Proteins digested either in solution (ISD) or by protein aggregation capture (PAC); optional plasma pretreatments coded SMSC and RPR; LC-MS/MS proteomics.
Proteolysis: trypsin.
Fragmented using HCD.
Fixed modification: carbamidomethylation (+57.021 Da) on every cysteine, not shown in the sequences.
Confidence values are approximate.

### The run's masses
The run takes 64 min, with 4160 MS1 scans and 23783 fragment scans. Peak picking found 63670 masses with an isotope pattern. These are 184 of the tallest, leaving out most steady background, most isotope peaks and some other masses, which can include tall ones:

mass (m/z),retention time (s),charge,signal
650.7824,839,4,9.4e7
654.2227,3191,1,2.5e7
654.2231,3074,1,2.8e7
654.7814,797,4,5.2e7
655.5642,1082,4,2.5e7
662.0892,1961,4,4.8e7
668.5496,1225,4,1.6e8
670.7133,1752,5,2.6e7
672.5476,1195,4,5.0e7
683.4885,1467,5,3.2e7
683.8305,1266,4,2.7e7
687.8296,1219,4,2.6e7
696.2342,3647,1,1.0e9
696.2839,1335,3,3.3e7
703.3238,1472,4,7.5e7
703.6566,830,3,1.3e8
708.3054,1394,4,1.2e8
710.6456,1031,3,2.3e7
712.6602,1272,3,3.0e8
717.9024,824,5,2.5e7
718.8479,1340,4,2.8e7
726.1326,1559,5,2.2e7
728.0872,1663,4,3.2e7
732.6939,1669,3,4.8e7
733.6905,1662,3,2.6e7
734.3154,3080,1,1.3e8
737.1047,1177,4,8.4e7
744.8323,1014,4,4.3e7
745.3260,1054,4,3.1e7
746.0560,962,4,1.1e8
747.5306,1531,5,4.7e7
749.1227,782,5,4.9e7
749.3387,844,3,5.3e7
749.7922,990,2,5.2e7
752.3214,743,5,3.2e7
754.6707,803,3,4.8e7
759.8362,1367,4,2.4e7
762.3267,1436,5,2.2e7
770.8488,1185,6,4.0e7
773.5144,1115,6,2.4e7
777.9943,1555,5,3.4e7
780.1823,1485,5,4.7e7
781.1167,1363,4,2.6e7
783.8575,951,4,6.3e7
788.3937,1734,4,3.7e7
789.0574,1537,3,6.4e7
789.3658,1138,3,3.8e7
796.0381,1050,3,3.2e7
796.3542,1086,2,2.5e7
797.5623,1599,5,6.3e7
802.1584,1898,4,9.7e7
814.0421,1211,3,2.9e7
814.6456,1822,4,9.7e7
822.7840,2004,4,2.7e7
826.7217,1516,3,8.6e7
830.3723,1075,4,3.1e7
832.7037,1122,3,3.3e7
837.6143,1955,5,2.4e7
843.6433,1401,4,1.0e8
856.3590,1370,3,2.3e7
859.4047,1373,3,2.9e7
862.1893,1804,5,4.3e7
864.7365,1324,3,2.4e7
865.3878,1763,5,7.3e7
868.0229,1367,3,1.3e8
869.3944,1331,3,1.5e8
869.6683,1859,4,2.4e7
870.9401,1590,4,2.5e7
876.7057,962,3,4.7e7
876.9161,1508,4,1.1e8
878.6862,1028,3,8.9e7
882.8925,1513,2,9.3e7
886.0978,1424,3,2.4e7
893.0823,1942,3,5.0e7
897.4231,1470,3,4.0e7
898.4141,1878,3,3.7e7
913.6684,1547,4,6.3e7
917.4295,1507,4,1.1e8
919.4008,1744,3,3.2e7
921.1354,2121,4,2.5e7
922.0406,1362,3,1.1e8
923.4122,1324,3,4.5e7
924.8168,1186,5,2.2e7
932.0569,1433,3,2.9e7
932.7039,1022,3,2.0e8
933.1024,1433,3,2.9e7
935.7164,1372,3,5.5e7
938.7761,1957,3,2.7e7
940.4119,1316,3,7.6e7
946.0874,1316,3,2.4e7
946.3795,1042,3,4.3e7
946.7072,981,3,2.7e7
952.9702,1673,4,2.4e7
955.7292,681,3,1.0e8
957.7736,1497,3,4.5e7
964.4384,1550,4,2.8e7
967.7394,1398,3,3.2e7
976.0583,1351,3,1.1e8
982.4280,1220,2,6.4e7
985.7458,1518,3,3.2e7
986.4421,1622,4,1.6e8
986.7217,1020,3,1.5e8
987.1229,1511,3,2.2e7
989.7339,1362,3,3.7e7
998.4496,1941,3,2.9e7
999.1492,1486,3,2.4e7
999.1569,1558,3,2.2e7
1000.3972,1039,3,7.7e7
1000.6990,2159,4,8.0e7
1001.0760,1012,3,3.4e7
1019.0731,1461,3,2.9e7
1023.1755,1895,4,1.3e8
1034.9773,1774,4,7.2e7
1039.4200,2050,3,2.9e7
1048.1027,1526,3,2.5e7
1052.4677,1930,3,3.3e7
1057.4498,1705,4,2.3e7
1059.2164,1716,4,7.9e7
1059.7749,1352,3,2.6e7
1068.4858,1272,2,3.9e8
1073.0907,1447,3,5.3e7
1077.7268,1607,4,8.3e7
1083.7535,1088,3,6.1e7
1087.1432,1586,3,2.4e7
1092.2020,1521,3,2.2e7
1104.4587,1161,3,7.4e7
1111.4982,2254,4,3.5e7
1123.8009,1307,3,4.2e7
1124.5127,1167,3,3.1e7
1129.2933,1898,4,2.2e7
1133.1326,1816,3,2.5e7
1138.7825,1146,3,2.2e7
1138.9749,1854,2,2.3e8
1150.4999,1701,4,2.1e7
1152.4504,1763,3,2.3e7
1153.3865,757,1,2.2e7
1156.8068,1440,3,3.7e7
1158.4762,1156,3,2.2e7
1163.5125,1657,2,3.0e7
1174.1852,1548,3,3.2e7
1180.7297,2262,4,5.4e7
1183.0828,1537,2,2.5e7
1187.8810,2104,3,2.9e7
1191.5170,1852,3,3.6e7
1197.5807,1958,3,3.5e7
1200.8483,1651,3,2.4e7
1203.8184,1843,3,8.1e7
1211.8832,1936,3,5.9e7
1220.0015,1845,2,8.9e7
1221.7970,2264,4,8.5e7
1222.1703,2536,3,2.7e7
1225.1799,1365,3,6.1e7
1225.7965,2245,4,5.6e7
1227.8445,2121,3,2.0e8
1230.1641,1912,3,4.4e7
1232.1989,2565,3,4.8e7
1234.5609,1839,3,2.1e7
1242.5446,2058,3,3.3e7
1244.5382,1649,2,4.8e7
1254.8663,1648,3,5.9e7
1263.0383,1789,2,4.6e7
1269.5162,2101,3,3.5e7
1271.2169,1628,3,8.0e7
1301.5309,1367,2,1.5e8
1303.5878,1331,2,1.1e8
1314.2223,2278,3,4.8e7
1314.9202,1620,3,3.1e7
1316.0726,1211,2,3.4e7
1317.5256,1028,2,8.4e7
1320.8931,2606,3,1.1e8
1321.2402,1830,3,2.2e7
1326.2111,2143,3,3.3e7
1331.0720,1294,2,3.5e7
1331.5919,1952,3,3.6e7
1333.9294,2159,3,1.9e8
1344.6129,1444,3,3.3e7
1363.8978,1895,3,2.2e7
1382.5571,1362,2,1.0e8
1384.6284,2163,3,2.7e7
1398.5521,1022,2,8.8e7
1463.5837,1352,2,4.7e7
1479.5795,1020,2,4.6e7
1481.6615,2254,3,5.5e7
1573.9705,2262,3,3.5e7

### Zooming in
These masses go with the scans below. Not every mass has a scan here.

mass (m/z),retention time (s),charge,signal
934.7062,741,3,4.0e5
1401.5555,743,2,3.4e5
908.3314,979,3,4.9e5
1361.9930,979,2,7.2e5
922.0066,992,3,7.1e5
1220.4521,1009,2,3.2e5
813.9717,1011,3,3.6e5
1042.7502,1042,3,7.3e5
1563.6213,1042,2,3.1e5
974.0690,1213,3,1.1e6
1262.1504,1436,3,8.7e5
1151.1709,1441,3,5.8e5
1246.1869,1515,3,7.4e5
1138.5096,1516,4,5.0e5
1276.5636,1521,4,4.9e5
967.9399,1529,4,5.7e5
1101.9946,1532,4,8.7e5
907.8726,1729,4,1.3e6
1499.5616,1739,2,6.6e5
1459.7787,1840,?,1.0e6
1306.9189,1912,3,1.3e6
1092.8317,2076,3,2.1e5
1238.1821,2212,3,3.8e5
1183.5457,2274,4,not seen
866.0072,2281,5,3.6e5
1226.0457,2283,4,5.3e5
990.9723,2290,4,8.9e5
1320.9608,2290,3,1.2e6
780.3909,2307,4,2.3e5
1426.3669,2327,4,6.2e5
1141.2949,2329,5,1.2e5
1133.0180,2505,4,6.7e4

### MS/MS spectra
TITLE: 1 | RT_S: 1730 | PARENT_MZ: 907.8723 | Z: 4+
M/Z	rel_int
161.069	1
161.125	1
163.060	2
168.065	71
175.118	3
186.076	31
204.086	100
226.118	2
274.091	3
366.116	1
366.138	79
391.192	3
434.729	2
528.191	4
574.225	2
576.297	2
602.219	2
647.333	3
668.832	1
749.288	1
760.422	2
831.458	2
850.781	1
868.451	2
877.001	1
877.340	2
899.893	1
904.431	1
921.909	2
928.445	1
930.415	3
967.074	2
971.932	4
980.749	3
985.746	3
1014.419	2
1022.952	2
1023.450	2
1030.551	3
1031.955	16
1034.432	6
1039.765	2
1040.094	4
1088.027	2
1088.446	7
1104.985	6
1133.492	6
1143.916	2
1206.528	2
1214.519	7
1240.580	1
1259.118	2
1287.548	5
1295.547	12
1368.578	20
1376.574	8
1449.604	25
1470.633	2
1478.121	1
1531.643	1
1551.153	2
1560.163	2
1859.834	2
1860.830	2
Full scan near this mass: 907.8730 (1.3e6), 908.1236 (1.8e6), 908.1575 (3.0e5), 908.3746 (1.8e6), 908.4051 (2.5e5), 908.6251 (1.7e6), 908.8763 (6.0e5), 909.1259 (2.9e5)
Proposed peptides: {"SFDDHFQHLLN(HexNAc4Hex5Fuc1)DSER": "strong, 90%"}
Ion assignments: 175.118 y1, 391.192 y3, 602.219 b5, 749.288 b6, 877.340 b7, 1240.580 b10, 574.225 a5, 168.065 HexNAc-2H2O oxonium, 186.076 HexNAc-H2O oxonium, 204.086 HexNAc oxonium, 366.138 HexHexNAc oxonium, 528.191 Hex2HexNAc oxonium, 930.415 Y0++, 1031.955 Y1++, 1104.985 Y1+Fuc++, 1133.492 Y2++, 1206.528 Y2+Fuc++, 1214.519 Y3++, 1295.547 Y4++, 1376.574 Y5++, 1859.834 Y0, 1860.830 Y0 M+1

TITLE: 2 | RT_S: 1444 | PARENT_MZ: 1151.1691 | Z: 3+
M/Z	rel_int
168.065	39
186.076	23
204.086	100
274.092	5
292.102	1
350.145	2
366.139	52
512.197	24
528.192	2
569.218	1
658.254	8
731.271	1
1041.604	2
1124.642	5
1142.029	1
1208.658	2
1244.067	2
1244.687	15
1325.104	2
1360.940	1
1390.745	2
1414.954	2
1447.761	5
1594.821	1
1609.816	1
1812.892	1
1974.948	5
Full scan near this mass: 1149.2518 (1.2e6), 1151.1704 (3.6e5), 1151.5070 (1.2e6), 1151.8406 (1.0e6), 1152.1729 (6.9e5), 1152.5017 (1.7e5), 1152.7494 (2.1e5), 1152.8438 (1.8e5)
Proposed peptides: no reliable match

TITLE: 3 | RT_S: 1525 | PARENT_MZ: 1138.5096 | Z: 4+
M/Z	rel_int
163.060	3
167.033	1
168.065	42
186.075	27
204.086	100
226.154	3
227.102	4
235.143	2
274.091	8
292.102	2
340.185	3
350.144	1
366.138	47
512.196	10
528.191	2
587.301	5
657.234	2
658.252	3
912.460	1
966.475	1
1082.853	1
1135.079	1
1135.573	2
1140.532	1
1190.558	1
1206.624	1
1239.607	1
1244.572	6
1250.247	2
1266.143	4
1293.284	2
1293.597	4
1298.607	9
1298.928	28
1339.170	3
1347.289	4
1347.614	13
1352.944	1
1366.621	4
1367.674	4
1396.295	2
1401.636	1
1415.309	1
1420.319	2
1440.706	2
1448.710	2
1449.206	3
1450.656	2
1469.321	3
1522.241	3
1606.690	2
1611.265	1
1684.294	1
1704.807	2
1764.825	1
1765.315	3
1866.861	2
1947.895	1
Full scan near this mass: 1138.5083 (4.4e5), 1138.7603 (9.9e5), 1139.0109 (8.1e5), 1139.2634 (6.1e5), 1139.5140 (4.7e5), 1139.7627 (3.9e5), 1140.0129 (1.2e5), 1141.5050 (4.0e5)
Proposed peptides: none found

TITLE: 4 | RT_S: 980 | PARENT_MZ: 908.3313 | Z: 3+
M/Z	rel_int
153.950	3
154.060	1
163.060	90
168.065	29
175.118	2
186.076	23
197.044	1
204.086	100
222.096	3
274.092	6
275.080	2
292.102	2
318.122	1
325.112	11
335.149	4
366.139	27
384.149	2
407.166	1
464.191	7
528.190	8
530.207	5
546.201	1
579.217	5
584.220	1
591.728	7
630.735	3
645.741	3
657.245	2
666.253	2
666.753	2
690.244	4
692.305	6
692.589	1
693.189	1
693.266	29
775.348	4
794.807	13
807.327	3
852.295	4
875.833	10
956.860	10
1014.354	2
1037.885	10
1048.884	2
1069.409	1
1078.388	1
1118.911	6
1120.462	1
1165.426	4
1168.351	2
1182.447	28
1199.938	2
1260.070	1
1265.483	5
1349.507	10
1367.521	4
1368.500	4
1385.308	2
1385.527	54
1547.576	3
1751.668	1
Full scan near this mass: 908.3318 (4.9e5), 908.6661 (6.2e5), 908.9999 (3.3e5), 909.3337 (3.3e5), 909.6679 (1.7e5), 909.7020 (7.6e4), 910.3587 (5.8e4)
Proposed peptides: {"NCTDIDECR with an N-glycan of about 1541 Da, composition not settled": "strong, 90%"}
Ion assignments: 175.118 y1, 335.149 y2, 464.191 y3, 579.217 y4, 692.305 y5, 807.327 y6, 275.080 b2, 318.122 y2-NH3, 168.065 HexNAc-2H2O oxonium, 186.076 HexNAc-H2O oxonium, 204.086 HexNAc oxonium, 366.139 HexHexNAc oxonium, 528.190 Hex2HexNAc oxonium, 530.207 Y2+++, 584.220 Y3+++, 591.728 Y0++, 693.266 Y1++, 794.807 Y2++, 875.833 Y3++, 956.860 Y4++, 1037.885 Y5++, 1182.447 Y0, 1385.527 Y1

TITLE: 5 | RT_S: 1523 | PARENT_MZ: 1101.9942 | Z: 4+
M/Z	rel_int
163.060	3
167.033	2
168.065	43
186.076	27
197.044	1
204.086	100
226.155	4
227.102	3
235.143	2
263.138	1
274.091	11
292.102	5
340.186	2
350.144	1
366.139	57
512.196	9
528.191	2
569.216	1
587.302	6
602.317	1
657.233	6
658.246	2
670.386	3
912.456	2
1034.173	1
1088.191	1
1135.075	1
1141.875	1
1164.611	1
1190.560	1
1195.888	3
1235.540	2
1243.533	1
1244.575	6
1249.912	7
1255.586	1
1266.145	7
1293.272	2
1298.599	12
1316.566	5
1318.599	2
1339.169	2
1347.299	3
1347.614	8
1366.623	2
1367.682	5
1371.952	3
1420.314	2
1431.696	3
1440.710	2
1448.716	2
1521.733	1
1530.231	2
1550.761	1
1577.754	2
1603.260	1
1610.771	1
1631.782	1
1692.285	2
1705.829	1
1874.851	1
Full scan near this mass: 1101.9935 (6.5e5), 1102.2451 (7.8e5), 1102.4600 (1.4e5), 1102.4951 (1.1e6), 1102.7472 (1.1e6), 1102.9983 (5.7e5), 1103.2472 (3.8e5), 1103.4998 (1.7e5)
Proposed peptides: unidentified

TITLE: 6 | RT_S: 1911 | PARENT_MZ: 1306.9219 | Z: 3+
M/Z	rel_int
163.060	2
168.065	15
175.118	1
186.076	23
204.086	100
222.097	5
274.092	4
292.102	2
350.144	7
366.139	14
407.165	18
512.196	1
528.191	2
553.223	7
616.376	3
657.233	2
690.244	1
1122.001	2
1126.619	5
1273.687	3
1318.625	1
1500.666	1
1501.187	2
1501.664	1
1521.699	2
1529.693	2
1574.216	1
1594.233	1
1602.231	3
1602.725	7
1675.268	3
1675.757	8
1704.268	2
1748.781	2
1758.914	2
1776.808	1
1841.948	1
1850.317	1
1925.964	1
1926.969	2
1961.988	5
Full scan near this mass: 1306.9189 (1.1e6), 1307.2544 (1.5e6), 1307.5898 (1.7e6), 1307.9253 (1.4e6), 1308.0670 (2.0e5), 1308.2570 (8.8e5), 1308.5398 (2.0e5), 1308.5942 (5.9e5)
Proposed peptides: {"NGSGAVFPVAGADVQTLR carrying about 2159 Da of N-glycan of unsettled composition, taking the precursor as the M+1 isotope peak": "strong, 90%"}
Ion assignments: 175.118 y1, 616.376 y5, 1126.619 y11, 1273.687 y12, 168.065 HexNAc-2H2O oxonium, 186.076 HexNAc-H2O oxonium, 204.086 HexNAc oxonium, 366.139 HexHexNAc oxonium, 512.196 HexHexNAcFuc oxonium, 528.191 Hex2HexNAc oxonium, 1758.914 Y0, 1961.988 Y1

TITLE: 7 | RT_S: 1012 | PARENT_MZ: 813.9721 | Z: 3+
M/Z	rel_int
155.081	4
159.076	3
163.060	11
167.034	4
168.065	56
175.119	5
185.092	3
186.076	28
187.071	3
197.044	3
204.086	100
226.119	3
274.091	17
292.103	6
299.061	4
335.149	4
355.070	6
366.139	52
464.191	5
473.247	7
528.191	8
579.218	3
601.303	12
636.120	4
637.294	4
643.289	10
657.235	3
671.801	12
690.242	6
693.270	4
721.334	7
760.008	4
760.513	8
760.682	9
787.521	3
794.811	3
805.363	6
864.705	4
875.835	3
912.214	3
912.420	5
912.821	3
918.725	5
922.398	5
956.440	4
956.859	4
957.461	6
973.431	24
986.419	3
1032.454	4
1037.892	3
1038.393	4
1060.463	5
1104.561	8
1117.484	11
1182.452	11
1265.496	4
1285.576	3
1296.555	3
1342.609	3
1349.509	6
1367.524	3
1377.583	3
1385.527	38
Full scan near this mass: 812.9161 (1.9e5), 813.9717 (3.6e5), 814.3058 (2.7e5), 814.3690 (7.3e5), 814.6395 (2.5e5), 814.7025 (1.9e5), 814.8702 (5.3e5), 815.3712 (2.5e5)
Proposed peptides: {"NCTDIDECR carrying about 1257 Da of N-glycan of unsettled composition": "strong, 90%"}
Ion assignments: 175.119 y1, 335.149 y2, 464.191 y3, 579.218 y4, 168.065 HexNAc-2H2O oxonium, 186.076 HexNAc-H2O oxonium, 204.086 HexNAc oxonium, 366.139 HexHexNAc oxonium, 528.191 Hex2HexNAc oxonium, 693.270 Y1++, 794.811 Y2++, 875.835 Y3++, 956.859 Y4++, 1037.892 Y5++, 1182.452 Y0, 1385.527 Y1, 1038.393 Y5++ M+1

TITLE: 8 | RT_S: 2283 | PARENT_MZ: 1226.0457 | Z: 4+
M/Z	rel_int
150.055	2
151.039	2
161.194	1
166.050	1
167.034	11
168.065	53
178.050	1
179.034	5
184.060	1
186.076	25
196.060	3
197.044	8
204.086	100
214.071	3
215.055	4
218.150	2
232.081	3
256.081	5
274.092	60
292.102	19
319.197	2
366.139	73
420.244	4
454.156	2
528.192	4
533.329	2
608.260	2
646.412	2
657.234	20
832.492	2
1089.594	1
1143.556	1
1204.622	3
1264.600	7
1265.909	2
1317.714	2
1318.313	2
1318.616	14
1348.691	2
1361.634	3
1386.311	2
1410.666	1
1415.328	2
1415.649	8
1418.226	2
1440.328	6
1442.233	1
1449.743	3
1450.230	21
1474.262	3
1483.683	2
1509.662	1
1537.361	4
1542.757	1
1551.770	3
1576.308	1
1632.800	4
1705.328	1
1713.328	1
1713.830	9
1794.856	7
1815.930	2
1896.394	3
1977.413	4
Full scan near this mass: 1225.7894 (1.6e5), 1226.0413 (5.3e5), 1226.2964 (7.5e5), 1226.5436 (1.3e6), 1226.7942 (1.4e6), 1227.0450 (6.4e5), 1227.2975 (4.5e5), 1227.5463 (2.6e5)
Proposed peptides: {"M(ox)VSHHN(HexNAc4Hex5NeuAc2)LTTGATLINEQWLLTTAK at M+1": "strong, 90%"}
Ion assignments: 218.150 y2, 319.197 y3, 420.244 y4, 533.329 y5, 646.412 y6, 832.492 y7, 1089.594 y9, 608.260 b5, 168.065 HexNAc-2H2O oxonium, 186.076 HexNAc-H2O oxonium, 204.086 HexNAc oxonium, 274.092 NeuAc-H2O oxonium, 292.102 NeuAc oxonium, 366.139 HexHexNAc oxonium, 528.192 Hex2HexNAc oxonium, 657.234 HexHexNAcNeuAc oxonium, 1449.743 Y1++, 1713.328 Y4++, 1713.830 Y4++ M+1

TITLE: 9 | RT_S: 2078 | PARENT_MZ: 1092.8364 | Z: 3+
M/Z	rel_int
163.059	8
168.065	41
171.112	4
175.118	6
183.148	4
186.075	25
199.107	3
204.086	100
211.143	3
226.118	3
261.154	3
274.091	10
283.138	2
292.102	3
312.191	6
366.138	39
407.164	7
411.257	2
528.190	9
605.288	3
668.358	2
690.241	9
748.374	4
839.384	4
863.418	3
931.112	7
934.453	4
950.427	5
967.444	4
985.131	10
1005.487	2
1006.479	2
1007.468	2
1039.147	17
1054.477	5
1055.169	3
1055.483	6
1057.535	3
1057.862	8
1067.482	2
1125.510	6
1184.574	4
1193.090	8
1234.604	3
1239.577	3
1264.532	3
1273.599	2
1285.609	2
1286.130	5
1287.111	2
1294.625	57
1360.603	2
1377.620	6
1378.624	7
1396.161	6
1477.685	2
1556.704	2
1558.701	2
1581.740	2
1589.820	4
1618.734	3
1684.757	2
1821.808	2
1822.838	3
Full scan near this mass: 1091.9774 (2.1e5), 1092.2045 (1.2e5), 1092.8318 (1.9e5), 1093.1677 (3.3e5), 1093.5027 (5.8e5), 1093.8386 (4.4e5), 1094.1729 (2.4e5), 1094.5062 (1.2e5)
Proposed peptides: {"QSGLANEGTDAGYLPANSMSSVASGASFSQEGGK at M+1": "weak, 55%"}
Ion assignments: 261.154 y3, 605.288 y6, 839.384 y8, 967.444 y10, 1054.477 y11, 1125.510 y12, 1006.479 y21++, 1264.532 b13, 1377.620 b14, 950.427 y10-NH3, 1360.603 b14-NH3, 1055.483 y11 M+1, 1378.624 b14 M+1

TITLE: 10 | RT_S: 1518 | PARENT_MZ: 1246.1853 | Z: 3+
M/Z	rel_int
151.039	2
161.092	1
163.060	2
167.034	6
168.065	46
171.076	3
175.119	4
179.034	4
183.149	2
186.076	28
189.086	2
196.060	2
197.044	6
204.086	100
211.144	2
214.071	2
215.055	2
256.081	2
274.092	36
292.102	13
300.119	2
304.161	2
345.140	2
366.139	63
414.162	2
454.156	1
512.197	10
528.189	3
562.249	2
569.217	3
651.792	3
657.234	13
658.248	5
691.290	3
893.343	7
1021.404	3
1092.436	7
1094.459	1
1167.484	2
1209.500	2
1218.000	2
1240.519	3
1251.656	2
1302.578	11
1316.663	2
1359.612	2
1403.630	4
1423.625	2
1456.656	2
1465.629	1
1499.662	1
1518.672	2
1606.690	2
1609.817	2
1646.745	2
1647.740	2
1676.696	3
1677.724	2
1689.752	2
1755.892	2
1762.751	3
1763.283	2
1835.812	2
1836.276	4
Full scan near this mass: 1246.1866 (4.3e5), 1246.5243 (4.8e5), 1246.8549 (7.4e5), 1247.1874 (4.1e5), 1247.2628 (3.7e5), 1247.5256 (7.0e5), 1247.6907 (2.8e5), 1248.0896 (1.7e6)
Proposed peptides: {"TSSSSSSDSSTNLHSPNPSDDGADTPLAQSDEEEER": "strong, 90%"}
Ion assignments: 175.119 y1, 304.161 y2, 562.249 y4, 691.290 y5, 893.343 y7, 1021.404 y8, 1092.436 y9, 1302.578 y11, 651.792 y11++, 1403.630 y12, 1518.672 y13, 1646.745 y15, 1499.662 y28++, 189.086 b2, 1465.629 b15, 1676.696 b17, 1167.484 b24++, 1218.000 b25++, 171.076 b2-H2O, 345.140 b4-H2O, 1209.500 b25-NH3++, 161.092 a2, 1240.519 precursor-NH3+++, 1647.740 y15 M+1

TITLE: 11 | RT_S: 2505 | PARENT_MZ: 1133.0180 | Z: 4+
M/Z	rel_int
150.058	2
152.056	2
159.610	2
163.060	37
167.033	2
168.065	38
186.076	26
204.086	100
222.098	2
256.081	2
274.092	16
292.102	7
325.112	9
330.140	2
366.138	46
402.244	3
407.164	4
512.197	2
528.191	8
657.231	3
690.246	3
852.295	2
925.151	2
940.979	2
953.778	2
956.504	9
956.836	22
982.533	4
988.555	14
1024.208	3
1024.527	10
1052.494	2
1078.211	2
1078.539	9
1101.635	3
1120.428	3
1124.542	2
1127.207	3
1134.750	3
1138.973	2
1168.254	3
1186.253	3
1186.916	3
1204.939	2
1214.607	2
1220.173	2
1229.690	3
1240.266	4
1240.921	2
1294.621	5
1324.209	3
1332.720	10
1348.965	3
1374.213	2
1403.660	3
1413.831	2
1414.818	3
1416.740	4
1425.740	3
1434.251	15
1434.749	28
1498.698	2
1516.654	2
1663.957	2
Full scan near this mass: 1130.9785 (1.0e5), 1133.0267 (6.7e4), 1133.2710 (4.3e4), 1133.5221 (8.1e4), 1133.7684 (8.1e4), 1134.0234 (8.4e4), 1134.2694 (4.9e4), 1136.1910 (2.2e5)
Proposed peptides: {"NGSAGQLSQSAHLALQLPYNVLGLGR plus an N-glycan near 1865 Da; its composition is open": "strong, 90%"}
Ion assignments: 402.244 y4, 988.555 y9, 1101.635 y10, 1229.690 y11, 1413.831 y13, 1663.957 y15, 330.140 b4, 168.065 HexNAc-2H2O oxonium, 186.076 HexNAc-H2O oxonium, 204.086 HexNAc oxonium, 366.138 HexHexNAc oxonium, 528.191 Hex2HexNAc oxonium, 956.504 Y1+++, 1024.208 Y2+++, 1078.211 Y3+++, 1186.253 Y5+++, 1332.720 Y0++, 1434.251 Y1++, 956.836 Y1+++ M+1, 1434.749 Y1++ M+1

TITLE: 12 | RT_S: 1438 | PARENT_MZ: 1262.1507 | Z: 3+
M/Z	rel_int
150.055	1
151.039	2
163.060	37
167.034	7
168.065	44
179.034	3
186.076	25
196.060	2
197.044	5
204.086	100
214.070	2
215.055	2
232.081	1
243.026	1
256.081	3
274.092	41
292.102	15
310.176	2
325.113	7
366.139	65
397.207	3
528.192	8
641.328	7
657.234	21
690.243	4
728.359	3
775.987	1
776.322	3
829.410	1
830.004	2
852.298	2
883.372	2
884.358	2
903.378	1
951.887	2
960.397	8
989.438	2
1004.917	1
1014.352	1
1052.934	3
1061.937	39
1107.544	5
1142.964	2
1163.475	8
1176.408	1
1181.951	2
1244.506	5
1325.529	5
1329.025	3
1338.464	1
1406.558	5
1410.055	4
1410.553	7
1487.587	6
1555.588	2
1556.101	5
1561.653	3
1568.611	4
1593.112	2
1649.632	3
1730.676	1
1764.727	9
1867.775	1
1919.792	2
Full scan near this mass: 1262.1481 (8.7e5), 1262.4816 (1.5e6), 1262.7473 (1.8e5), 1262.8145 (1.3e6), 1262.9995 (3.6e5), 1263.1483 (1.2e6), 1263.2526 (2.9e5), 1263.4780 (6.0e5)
Proposed peptides: {"NPCTSEQNCTSPFSYK with an N-glycan of about 1865 Da, composition not settled": "strong, 90%"}
Ion assignments: 310.176 y2, 397.207 y3, 641.328 y5, 728.359 y6, 829.410 y7, 989.438 y8, 903.378 y15++, 168.065 HexNAc-2H2O oxonium, 186.076 HexNAc-H2O oxonium, 204.086 HexNAc oxonium, 366.139 HexHexNAc oxonium, 528.192 Hex2HexNAc oxonium, 775.987 Y2+++, 830.004 Y3+++, 960.397 Y0++, 1061.937 Y1++, 1163.475 Y2++, 1244.506 Y3++, 1325.529 Y4++, 1406.558 Y5++, 1919.792 Y0, 776.322 Y2+++ M+1

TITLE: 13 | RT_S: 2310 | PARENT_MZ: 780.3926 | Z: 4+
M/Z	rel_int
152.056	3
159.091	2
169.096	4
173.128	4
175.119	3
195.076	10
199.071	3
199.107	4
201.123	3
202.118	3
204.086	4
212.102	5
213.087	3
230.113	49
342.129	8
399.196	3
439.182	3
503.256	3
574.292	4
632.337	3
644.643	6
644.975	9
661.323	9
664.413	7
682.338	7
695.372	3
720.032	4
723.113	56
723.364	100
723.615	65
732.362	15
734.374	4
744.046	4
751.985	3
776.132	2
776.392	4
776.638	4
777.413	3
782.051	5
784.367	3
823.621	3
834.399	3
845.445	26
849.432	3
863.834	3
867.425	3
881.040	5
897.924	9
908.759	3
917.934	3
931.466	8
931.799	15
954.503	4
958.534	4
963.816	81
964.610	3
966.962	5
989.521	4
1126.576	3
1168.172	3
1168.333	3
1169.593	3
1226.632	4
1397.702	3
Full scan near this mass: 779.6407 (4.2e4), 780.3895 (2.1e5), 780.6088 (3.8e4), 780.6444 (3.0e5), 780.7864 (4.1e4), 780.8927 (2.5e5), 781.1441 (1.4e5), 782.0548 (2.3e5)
Proposed peptides: {"TQPPEDISCIAWNRQVQHILASASPSGR": "strong, 90%"}
Ion assignments: 175.119 y1, 503.256 y5, 574.292 y6, 661.323 y7, 732.362 y8, 845.445 y9, 958.534 y10, 989.521 y18++, 1169.593 y21++, 931.466 y25+++, 963.816 y26+++, 723.113 y26++++, 230.113 b2, 399.196 y4-NH3, 212.102 b2-H2O, 213.087 b2-NH3, 202.118 a2, 776.132 precursor-NH3++++, 342.129 int PED, 439.182 int PPED, 159.091 immonium W, 723.364 y26++++ M+1, 723.615 y26++++ M+2, 931.799 y25+++ M+1

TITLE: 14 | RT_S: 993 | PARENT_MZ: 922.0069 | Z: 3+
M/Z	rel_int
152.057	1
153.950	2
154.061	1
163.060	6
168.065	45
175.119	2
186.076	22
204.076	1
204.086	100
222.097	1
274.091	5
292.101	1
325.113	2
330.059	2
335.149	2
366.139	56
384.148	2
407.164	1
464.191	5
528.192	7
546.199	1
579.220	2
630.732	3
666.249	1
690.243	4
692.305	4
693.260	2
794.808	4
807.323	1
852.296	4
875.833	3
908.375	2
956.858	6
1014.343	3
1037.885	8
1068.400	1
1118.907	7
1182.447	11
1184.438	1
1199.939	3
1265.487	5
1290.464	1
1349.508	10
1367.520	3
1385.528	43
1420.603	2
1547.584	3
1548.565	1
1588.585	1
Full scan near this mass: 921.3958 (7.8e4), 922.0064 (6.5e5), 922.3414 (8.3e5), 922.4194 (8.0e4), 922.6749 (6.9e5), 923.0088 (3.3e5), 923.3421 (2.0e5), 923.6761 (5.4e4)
Proposed peptides: {"NCTDIDECR, glycosylated (about 1582 Da of glycan, composition uncertain)": "strong, 90%"}
Ion assignments: 175.119 y1, 335.149 y2, 464.191 y3, 579.220 y4, 692.305 y5, 807.323 y6, 908.375 y7, 1068.400 y8, 168.065 HexNAc-2H2O oxonium, 186.076 HexNAc-H2O oxonium, 204.086 HexNAc oxonium, 366.139 HexHexNAc oxonium, 528.192 Hex2HexNAc oxonium, 693.260 Y1++, 794.808 Y2++, 875.833 Y3++, 956.858 Y4++, 1037.885 Y5++, 1182.447 Y0, 1385.528 Y1, 1588.585 Y2

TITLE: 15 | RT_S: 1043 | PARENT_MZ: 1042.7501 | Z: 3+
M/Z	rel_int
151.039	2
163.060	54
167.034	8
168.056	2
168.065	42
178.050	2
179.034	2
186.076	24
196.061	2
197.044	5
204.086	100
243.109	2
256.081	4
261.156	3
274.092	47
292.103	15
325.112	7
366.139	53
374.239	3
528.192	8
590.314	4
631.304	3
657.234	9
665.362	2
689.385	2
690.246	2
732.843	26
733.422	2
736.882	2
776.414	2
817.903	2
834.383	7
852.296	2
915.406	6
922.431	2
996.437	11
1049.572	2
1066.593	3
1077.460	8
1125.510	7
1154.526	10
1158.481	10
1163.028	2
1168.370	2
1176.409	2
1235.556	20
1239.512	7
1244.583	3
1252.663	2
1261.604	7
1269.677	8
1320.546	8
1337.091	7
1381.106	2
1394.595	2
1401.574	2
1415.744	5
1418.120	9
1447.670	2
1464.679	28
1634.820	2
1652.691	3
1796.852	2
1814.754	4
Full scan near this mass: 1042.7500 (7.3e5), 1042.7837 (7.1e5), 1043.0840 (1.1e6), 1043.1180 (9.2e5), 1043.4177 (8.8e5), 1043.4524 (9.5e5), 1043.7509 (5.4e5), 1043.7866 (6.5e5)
Proposed peptides: {"NQNESVSEIGGK with an N-glycan of about 1865 Da, composition not settled": "strong, 90%"}
Ion assignments: 261.156 y3, 374.239 y4, 590.314 y6, 689.385 y7, 776.414 y8, 243.109 b2, 168.065 HexNAc-2H2O oxonium, 186.076 HexNAc-H2O oxonium, 204.086 HexNAc oxonium, 366.139 HexHexNAc oxonium, 528.192 Hex2HexNAc oxonium, 631.304 Y0++, 732.843 Y1++, 834.383 Y2++, 915.406 Y3++, 996.437 Y4++, 1077.460 Y5++, 1261.604 Y0, 1464.679 Y1

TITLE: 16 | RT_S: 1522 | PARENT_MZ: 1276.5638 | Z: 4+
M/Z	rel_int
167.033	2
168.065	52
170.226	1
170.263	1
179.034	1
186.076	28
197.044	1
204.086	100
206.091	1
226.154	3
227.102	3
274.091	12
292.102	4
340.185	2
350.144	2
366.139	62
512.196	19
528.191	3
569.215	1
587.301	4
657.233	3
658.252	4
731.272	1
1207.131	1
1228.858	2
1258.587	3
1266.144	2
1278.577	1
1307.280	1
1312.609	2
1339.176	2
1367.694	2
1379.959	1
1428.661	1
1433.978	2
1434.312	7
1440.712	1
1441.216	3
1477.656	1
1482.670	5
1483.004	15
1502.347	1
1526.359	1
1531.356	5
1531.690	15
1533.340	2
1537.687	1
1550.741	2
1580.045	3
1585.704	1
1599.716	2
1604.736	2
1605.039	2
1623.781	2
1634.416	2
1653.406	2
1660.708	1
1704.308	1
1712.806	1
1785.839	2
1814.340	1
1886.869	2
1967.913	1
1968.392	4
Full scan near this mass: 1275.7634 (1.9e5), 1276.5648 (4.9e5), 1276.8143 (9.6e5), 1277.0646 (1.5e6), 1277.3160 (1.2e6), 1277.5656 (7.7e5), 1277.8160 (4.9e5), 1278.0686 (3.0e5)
Proposed peptides: unassigned

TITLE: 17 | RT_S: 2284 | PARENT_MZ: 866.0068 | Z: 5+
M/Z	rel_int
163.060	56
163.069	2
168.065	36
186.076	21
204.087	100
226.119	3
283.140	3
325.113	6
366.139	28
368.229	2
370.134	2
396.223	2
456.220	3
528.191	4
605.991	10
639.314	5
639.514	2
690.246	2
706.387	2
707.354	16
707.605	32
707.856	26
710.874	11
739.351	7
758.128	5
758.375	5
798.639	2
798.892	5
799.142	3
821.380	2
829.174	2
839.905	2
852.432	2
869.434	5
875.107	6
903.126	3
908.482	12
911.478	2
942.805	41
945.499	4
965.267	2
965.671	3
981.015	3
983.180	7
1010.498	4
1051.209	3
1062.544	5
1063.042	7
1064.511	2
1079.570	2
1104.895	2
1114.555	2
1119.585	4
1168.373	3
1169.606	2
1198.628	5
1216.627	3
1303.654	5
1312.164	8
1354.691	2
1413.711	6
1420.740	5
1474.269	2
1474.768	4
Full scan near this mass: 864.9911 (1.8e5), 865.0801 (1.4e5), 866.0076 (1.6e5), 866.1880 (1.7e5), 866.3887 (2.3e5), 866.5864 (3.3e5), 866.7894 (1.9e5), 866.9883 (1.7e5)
Proposed peptides: no confident match

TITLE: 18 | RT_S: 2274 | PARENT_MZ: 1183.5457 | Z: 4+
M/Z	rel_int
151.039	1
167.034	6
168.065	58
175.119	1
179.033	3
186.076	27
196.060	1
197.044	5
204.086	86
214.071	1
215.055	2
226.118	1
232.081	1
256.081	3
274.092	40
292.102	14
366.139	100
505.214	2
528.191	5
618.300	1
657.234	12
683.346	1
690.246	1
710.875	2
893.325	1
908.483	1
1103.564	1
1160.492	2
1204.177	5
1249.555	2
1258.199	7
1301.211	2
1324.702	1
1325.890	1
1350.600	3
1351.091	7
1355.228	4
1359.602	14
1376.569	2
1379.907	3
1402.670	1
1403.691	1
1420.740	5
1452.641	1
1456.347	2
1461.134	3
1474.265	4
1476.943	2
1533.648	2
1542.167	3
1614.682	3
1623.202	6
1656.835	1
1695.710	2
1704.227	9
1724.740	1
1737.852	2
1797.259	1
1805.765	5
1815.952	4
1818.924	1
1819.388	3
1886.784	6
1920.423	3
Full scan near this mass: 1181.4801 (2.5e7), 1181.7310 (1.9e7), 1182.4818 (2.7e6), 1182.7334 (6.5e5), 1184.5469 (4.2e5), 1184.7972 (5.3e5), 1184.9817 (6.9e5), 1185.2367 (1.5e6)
Proposed peptides: no reliable match

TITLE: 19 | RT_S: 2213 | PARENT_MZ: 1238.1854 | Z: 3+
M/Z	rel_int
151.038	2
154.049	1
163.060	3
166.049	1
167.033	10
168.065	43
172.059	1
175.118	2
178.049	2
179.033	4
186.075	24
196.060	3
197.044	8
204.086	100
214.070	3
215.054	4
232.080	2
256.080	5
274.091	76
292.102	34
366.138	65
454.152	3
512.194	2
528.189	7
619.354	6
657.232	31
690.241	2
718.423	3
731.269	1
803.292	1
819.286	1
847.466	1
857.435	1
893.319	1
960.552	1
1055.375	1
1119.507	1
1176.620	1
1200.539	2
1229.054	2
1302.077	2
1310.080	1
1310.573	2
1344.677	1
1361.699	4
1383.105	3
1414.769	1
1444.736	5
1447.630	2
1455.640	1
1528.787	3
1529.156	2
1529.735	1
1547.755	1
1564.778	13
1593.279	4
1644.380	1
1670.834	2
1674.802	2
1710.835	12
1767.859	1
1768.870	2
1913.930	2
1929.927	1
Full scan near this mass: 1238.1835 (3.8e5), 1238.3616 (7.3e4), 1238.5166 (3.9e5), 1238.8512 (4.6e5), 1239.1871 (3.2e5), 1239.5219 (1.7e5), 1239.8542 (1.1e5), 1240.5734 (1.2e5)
Proposed peptides: {"N(HexNAc4Hex5Fuc1NeuAc2)ASEIEVPFVTR": "strong, 90%"}
Ion assignments: 175.118 y1, 619.354 y5, 718.423 y6, 847.466 y7, 960.552 y8, 1176.620 y10, 168.065 HexNAc-2H2O oxonium, 186.075 HexNAc-H2O oxonium, 204.086 HexNAc oxonium, 274.091 NeuAc-H2O oxonium, 292.102 NeuAc oxonium, 366.138 HexHexNAc oxonium, 512.194 HexHexNAcFuc oxonium, 528.189 Hex2HexNAc oxonium, 657.232 HexHexNAcNeuAc oxonium, 1361.699 Y0, 1564.778 Y1, 1710.835 Y1+Fuc, 1767.859 Y2, 1913.930 Y2+Fuc, 1929.927 Y3, 1768.870 Y2 M+1

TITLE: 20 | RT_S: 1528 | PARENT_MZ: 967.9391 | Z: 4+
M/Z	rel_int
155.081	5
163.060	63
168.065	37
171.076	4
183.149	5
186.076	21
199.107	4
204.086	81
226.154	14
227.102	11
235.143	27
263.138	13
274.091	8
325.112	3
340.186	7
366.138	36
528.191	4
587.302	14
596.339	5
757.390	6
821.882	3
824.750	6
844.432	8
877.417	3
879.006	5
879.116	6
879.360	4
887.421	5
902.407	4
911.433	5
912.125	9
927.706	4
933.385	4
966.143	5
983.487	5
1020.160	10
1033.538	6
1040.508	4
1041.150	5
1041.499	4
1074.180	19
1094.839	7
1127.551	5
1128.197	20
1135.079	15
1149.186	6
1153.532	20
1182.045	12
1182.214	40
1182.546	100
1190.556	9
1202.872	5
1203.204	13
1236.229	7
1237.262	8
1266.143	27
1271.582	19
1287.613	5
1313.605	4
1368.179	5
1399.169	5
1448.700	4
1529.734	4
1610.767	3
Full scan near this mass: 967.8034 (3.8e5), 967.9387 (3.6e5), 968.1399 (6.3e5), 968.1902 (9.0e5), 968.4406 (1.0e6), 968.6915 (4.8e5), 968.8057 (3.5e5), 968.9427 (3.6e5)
Proposed peptides: unassigned

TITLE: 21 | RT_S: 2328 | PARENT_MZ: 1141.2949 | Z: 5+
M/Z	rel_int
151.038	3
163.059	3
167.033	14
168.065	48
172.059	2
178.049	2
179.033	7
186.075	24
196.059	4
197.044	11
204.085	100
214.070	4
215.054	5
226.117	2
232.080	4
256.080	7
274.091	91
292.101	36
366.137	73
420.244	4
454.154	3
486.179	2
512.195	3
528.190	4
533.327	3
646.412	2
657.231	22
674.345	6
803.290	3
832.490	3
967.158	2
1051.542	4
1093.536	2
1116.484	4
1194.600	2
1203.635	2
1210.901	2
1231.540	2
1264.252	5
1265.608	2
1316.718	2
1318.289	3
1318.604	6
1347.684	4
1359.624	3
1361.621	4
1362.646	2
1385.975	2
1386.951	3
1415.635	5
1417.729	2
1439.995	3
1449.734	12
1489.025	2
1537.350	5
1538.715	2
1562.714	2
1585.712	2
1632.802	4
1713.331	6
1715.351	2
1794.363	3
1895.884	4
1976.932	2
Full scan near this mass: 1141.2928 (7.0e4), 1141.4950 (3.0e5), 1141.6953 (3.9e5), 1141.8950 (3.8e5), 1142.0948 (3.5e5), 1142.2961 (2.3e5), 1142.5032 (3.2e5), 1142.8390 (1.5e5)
Proposed peptides: {"M(ox)VSHHN(HexNAc5Hex6Fuc1NeuAc3)LTTGATLINEQWLLTTAK": "strong, 90%"}
Ion assignments: 420.244 y4, 533.327 y5, 646.412 y6, 832.490 y7, 1203.635 y10, 1316.718 y11, 1362.646 b13-NH3, 168.065 HexNAc-2H2O oxonium, 186.075 HexNAc-H2O oxonium, 204.085 HexNAc oxonium, 274.091 NeuAc-H2O oxonium, 292.101 NeuAc oxonium, 366.137 HexHexNAc oxonium, 512.195 HexHexNAcFuc oxonium, 528.190 Hex2HexNAc oxonium, 657.231 HexHexNAcNeuAc oxonium, 1449.734 Y1++, 1713.331 Y4++, 1794.363 Y5++

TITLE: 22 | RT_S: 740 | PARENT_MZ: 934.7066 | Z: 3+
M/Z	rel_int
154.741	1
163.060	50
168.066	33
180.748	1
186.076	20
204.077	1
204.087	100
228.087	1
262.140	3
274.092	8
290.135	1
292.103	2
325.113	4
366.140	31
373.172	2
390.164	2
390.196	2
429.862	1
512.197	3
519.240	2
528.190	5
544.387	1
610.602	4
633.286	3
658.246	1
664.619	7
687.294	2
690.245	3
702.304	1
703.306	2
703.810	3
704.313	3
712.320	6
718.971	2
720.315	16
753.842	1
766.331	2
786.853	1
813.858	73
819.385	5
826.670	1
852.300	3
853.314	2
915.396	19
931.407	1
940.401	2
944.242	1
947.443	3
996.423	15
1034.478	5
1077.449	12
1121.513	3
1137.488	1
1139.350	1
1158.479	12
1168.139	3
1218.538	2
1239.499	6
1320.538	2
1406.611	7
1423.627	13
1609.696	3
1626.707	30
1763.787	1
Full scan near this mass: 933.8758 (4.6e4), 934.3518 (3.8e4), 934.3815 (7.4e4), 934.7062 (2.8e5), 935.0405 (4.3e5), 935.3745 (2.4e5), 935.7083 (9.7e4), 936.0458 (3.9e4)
Proposed peptides: {"TSNSSQVSNEQDK, glycosylated (about 1378 Da of glycan, composition uncertain)": "strong, 90%"}
Ion assignments: 262.140 y2, 390.196 y3, 519.240 y4, 633.286 y5, 720.315 y6, 819.385 y7, 947.443 y8, 1034.478 y9, 1121.513 y10, 390.164 b4, 704.313 b7, 373.172 y3-NH3, 702.304 y6-H2O, 1218.538 y11-NH3, 687.294 b7-NH3, 168.066 HexNAc-2H2O oxonium, 186.076 HexNAc-H2O oxonium, 204.087 HexNAc oxonium, 366.140 HexHexNAc oxonium, 528.190 Hex2HexNAc oxonium, 610.602 Y2+++, 664.619 Y3+++, 712.320 Y0++, 813.858 Y1++, 915.396 Y2++, 996.423 Y3++, 1077.449 Y4++, 1158.479 Y5++, 1423.627 Y0, 1626.707 Y1

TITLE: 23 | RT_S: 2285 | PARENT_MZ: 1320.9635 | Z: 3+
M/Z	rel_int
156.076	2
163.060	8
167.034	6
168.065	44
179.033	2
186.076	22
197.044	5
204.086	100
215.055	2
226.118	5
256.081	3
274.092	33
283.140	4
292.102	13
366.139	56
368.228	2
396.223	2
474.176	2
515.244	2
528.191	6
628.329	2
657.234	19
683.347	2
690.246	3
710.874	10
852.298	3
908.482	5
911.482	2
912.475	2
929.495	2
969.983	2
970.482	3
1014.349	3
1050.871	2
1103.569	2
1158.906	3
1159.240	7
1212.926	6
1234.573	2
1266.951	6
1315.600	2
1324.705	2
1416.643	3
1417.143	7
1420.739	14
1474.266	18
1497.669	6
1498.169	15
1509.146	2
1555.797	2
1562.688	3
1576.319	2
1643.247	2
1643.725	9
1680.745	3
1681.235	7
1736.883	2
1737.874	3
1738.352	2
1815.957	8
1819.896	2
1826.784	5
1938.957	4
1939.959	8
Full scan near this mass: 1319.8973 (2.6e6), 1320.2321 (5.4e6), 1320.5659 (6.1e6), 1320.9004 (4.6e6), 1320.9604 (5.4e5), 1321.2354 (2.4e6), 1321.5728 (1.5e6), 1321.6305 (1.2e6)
Proposed peptides: {"IADTNITSIPQGLPPSLTELHLDGNK, glycosylated (about 1216 Da of glycan, composition uncertain)": "strong, 90%"}
Ion assignments: 683.347 y6, 1420.739 y13, 710.874 y13++, 1815.957 y17, 908.482 y17++, 515.244 b5, 628.329 b6, 929.495 b9, 1324.705 b13, 911.482 b9-H2O, 168.065 HexNAc-2H2O oxonium, 186.076 HexNAc-H2O oxonium, 204.086 HexNAc oxonium, 366.139 HexHexNAc oxonium, 528.191 Hex2HexNAc oxonium, 1050.871 Y2+++, 1158.906 Y4+++, 1212.926 Y5+++, 1474.266 Y1++, 226.118 int PQ, 283.140 int PQG, 396.223 int IPQG, 1159.240 Y4+++ M+1

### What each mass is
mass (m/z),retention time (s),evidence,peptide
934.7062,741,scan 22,"TSNSSQVSNEQDK with an N-glycan of about 1378 Da, composition not settled"
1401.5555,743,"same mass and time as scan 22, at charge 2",TSNSSQVSNEQDK plus an N-glycan near 1378 Da; its composition is open
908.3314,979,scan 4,NCTDIDECR plus an N-glycan near 1541 Da; its composition is open
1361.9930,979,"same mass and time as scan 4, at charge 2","NCTDIDECR with an N-glycan of about 1541 Da, composition not settled"
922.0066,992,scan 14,"NCTDIDECR, glycosylated (about 1582 Da of glycan, composition uncertain)"
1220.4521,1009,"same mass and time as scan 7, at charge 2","NCTDIDECR with an N-glycan of about 1257 Da, composition not settled"
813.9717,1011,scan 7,NCTDIDECR carrying about 1257 Da of N-glycan of unsettled composition
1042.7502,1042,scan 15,NQNESVSEIGGK carrying about 1865 Da of N-glycan of unsettled composition
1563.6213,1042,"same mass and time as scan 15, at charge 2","NQNESVSEIGGK with an N-glycan of about 1865 Da, composition not settled"
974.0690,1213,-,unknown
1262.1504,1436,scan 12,"NPCTSEQNCTSPFSYK, glycosylated (about 1865 Da of glycan, composition uncertain)"
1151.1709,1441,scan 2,unknown
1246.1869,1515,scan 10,TSSSSSSDSSTNLHSPNPSDDGADTPLAQSDEEEER
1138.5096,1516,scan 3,unknown
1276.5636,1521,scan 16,unknown
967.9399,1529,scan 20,unknown
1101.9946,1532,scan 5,unknown
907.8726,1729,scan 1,SFDDHFQHLLN(HexNAc4Hex5Fuc1)DSER
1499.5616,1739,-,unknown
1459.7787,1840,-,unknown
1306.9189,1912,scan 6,"NGSGAVFPVAGADVQTLR with an N-glycan of about 2159 Da, composition not settled, taking the precursor as the M+1 isotope peak"
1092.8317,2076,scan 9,QSGLANEGTDAGYLPANSMSSVASGASFSQEGGK at M+1 (uncertain)
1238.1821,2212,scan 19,N(HexNAc4Hex5Fuc1NeuAc2)ASEIEVPFVTR
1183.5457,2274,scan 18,unknown
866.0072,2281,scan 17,unknown
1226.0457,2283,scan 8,M(ox)VSHHN(HexNAc4Hex5NeuAc2)LTTGATLINEQWLLTTAK at M+1
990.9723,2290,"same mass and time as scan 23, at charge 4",IADTNITSIPQGLPPSLTELHLDGNK plus an N-glycan near 1216 Da; its composition is open
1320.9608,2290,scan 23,IADTNITSIPQGLPPSLTELHLDGNK plus an N-glycan near 1216 Da; its composition is open
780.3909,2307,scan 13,TQPPEDISCIAWNRQVQHILASASPSGR
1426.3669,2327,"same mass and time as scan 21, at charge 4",M(ox)VSHHN(HexNAc5Hex6Fuc1NeuAc3)LTTGATLINEQWLLTTAK
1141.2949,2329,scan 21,M(ox)VSHHN(HexNAc5Hex6Fuc1NeuAc3)LTTGATLINEQWLLTTAK
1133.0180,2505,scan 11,NGSAGQLSQSAHLALQLPYNVLGLGR plus an N-glycan near 1865 Da; its composition is open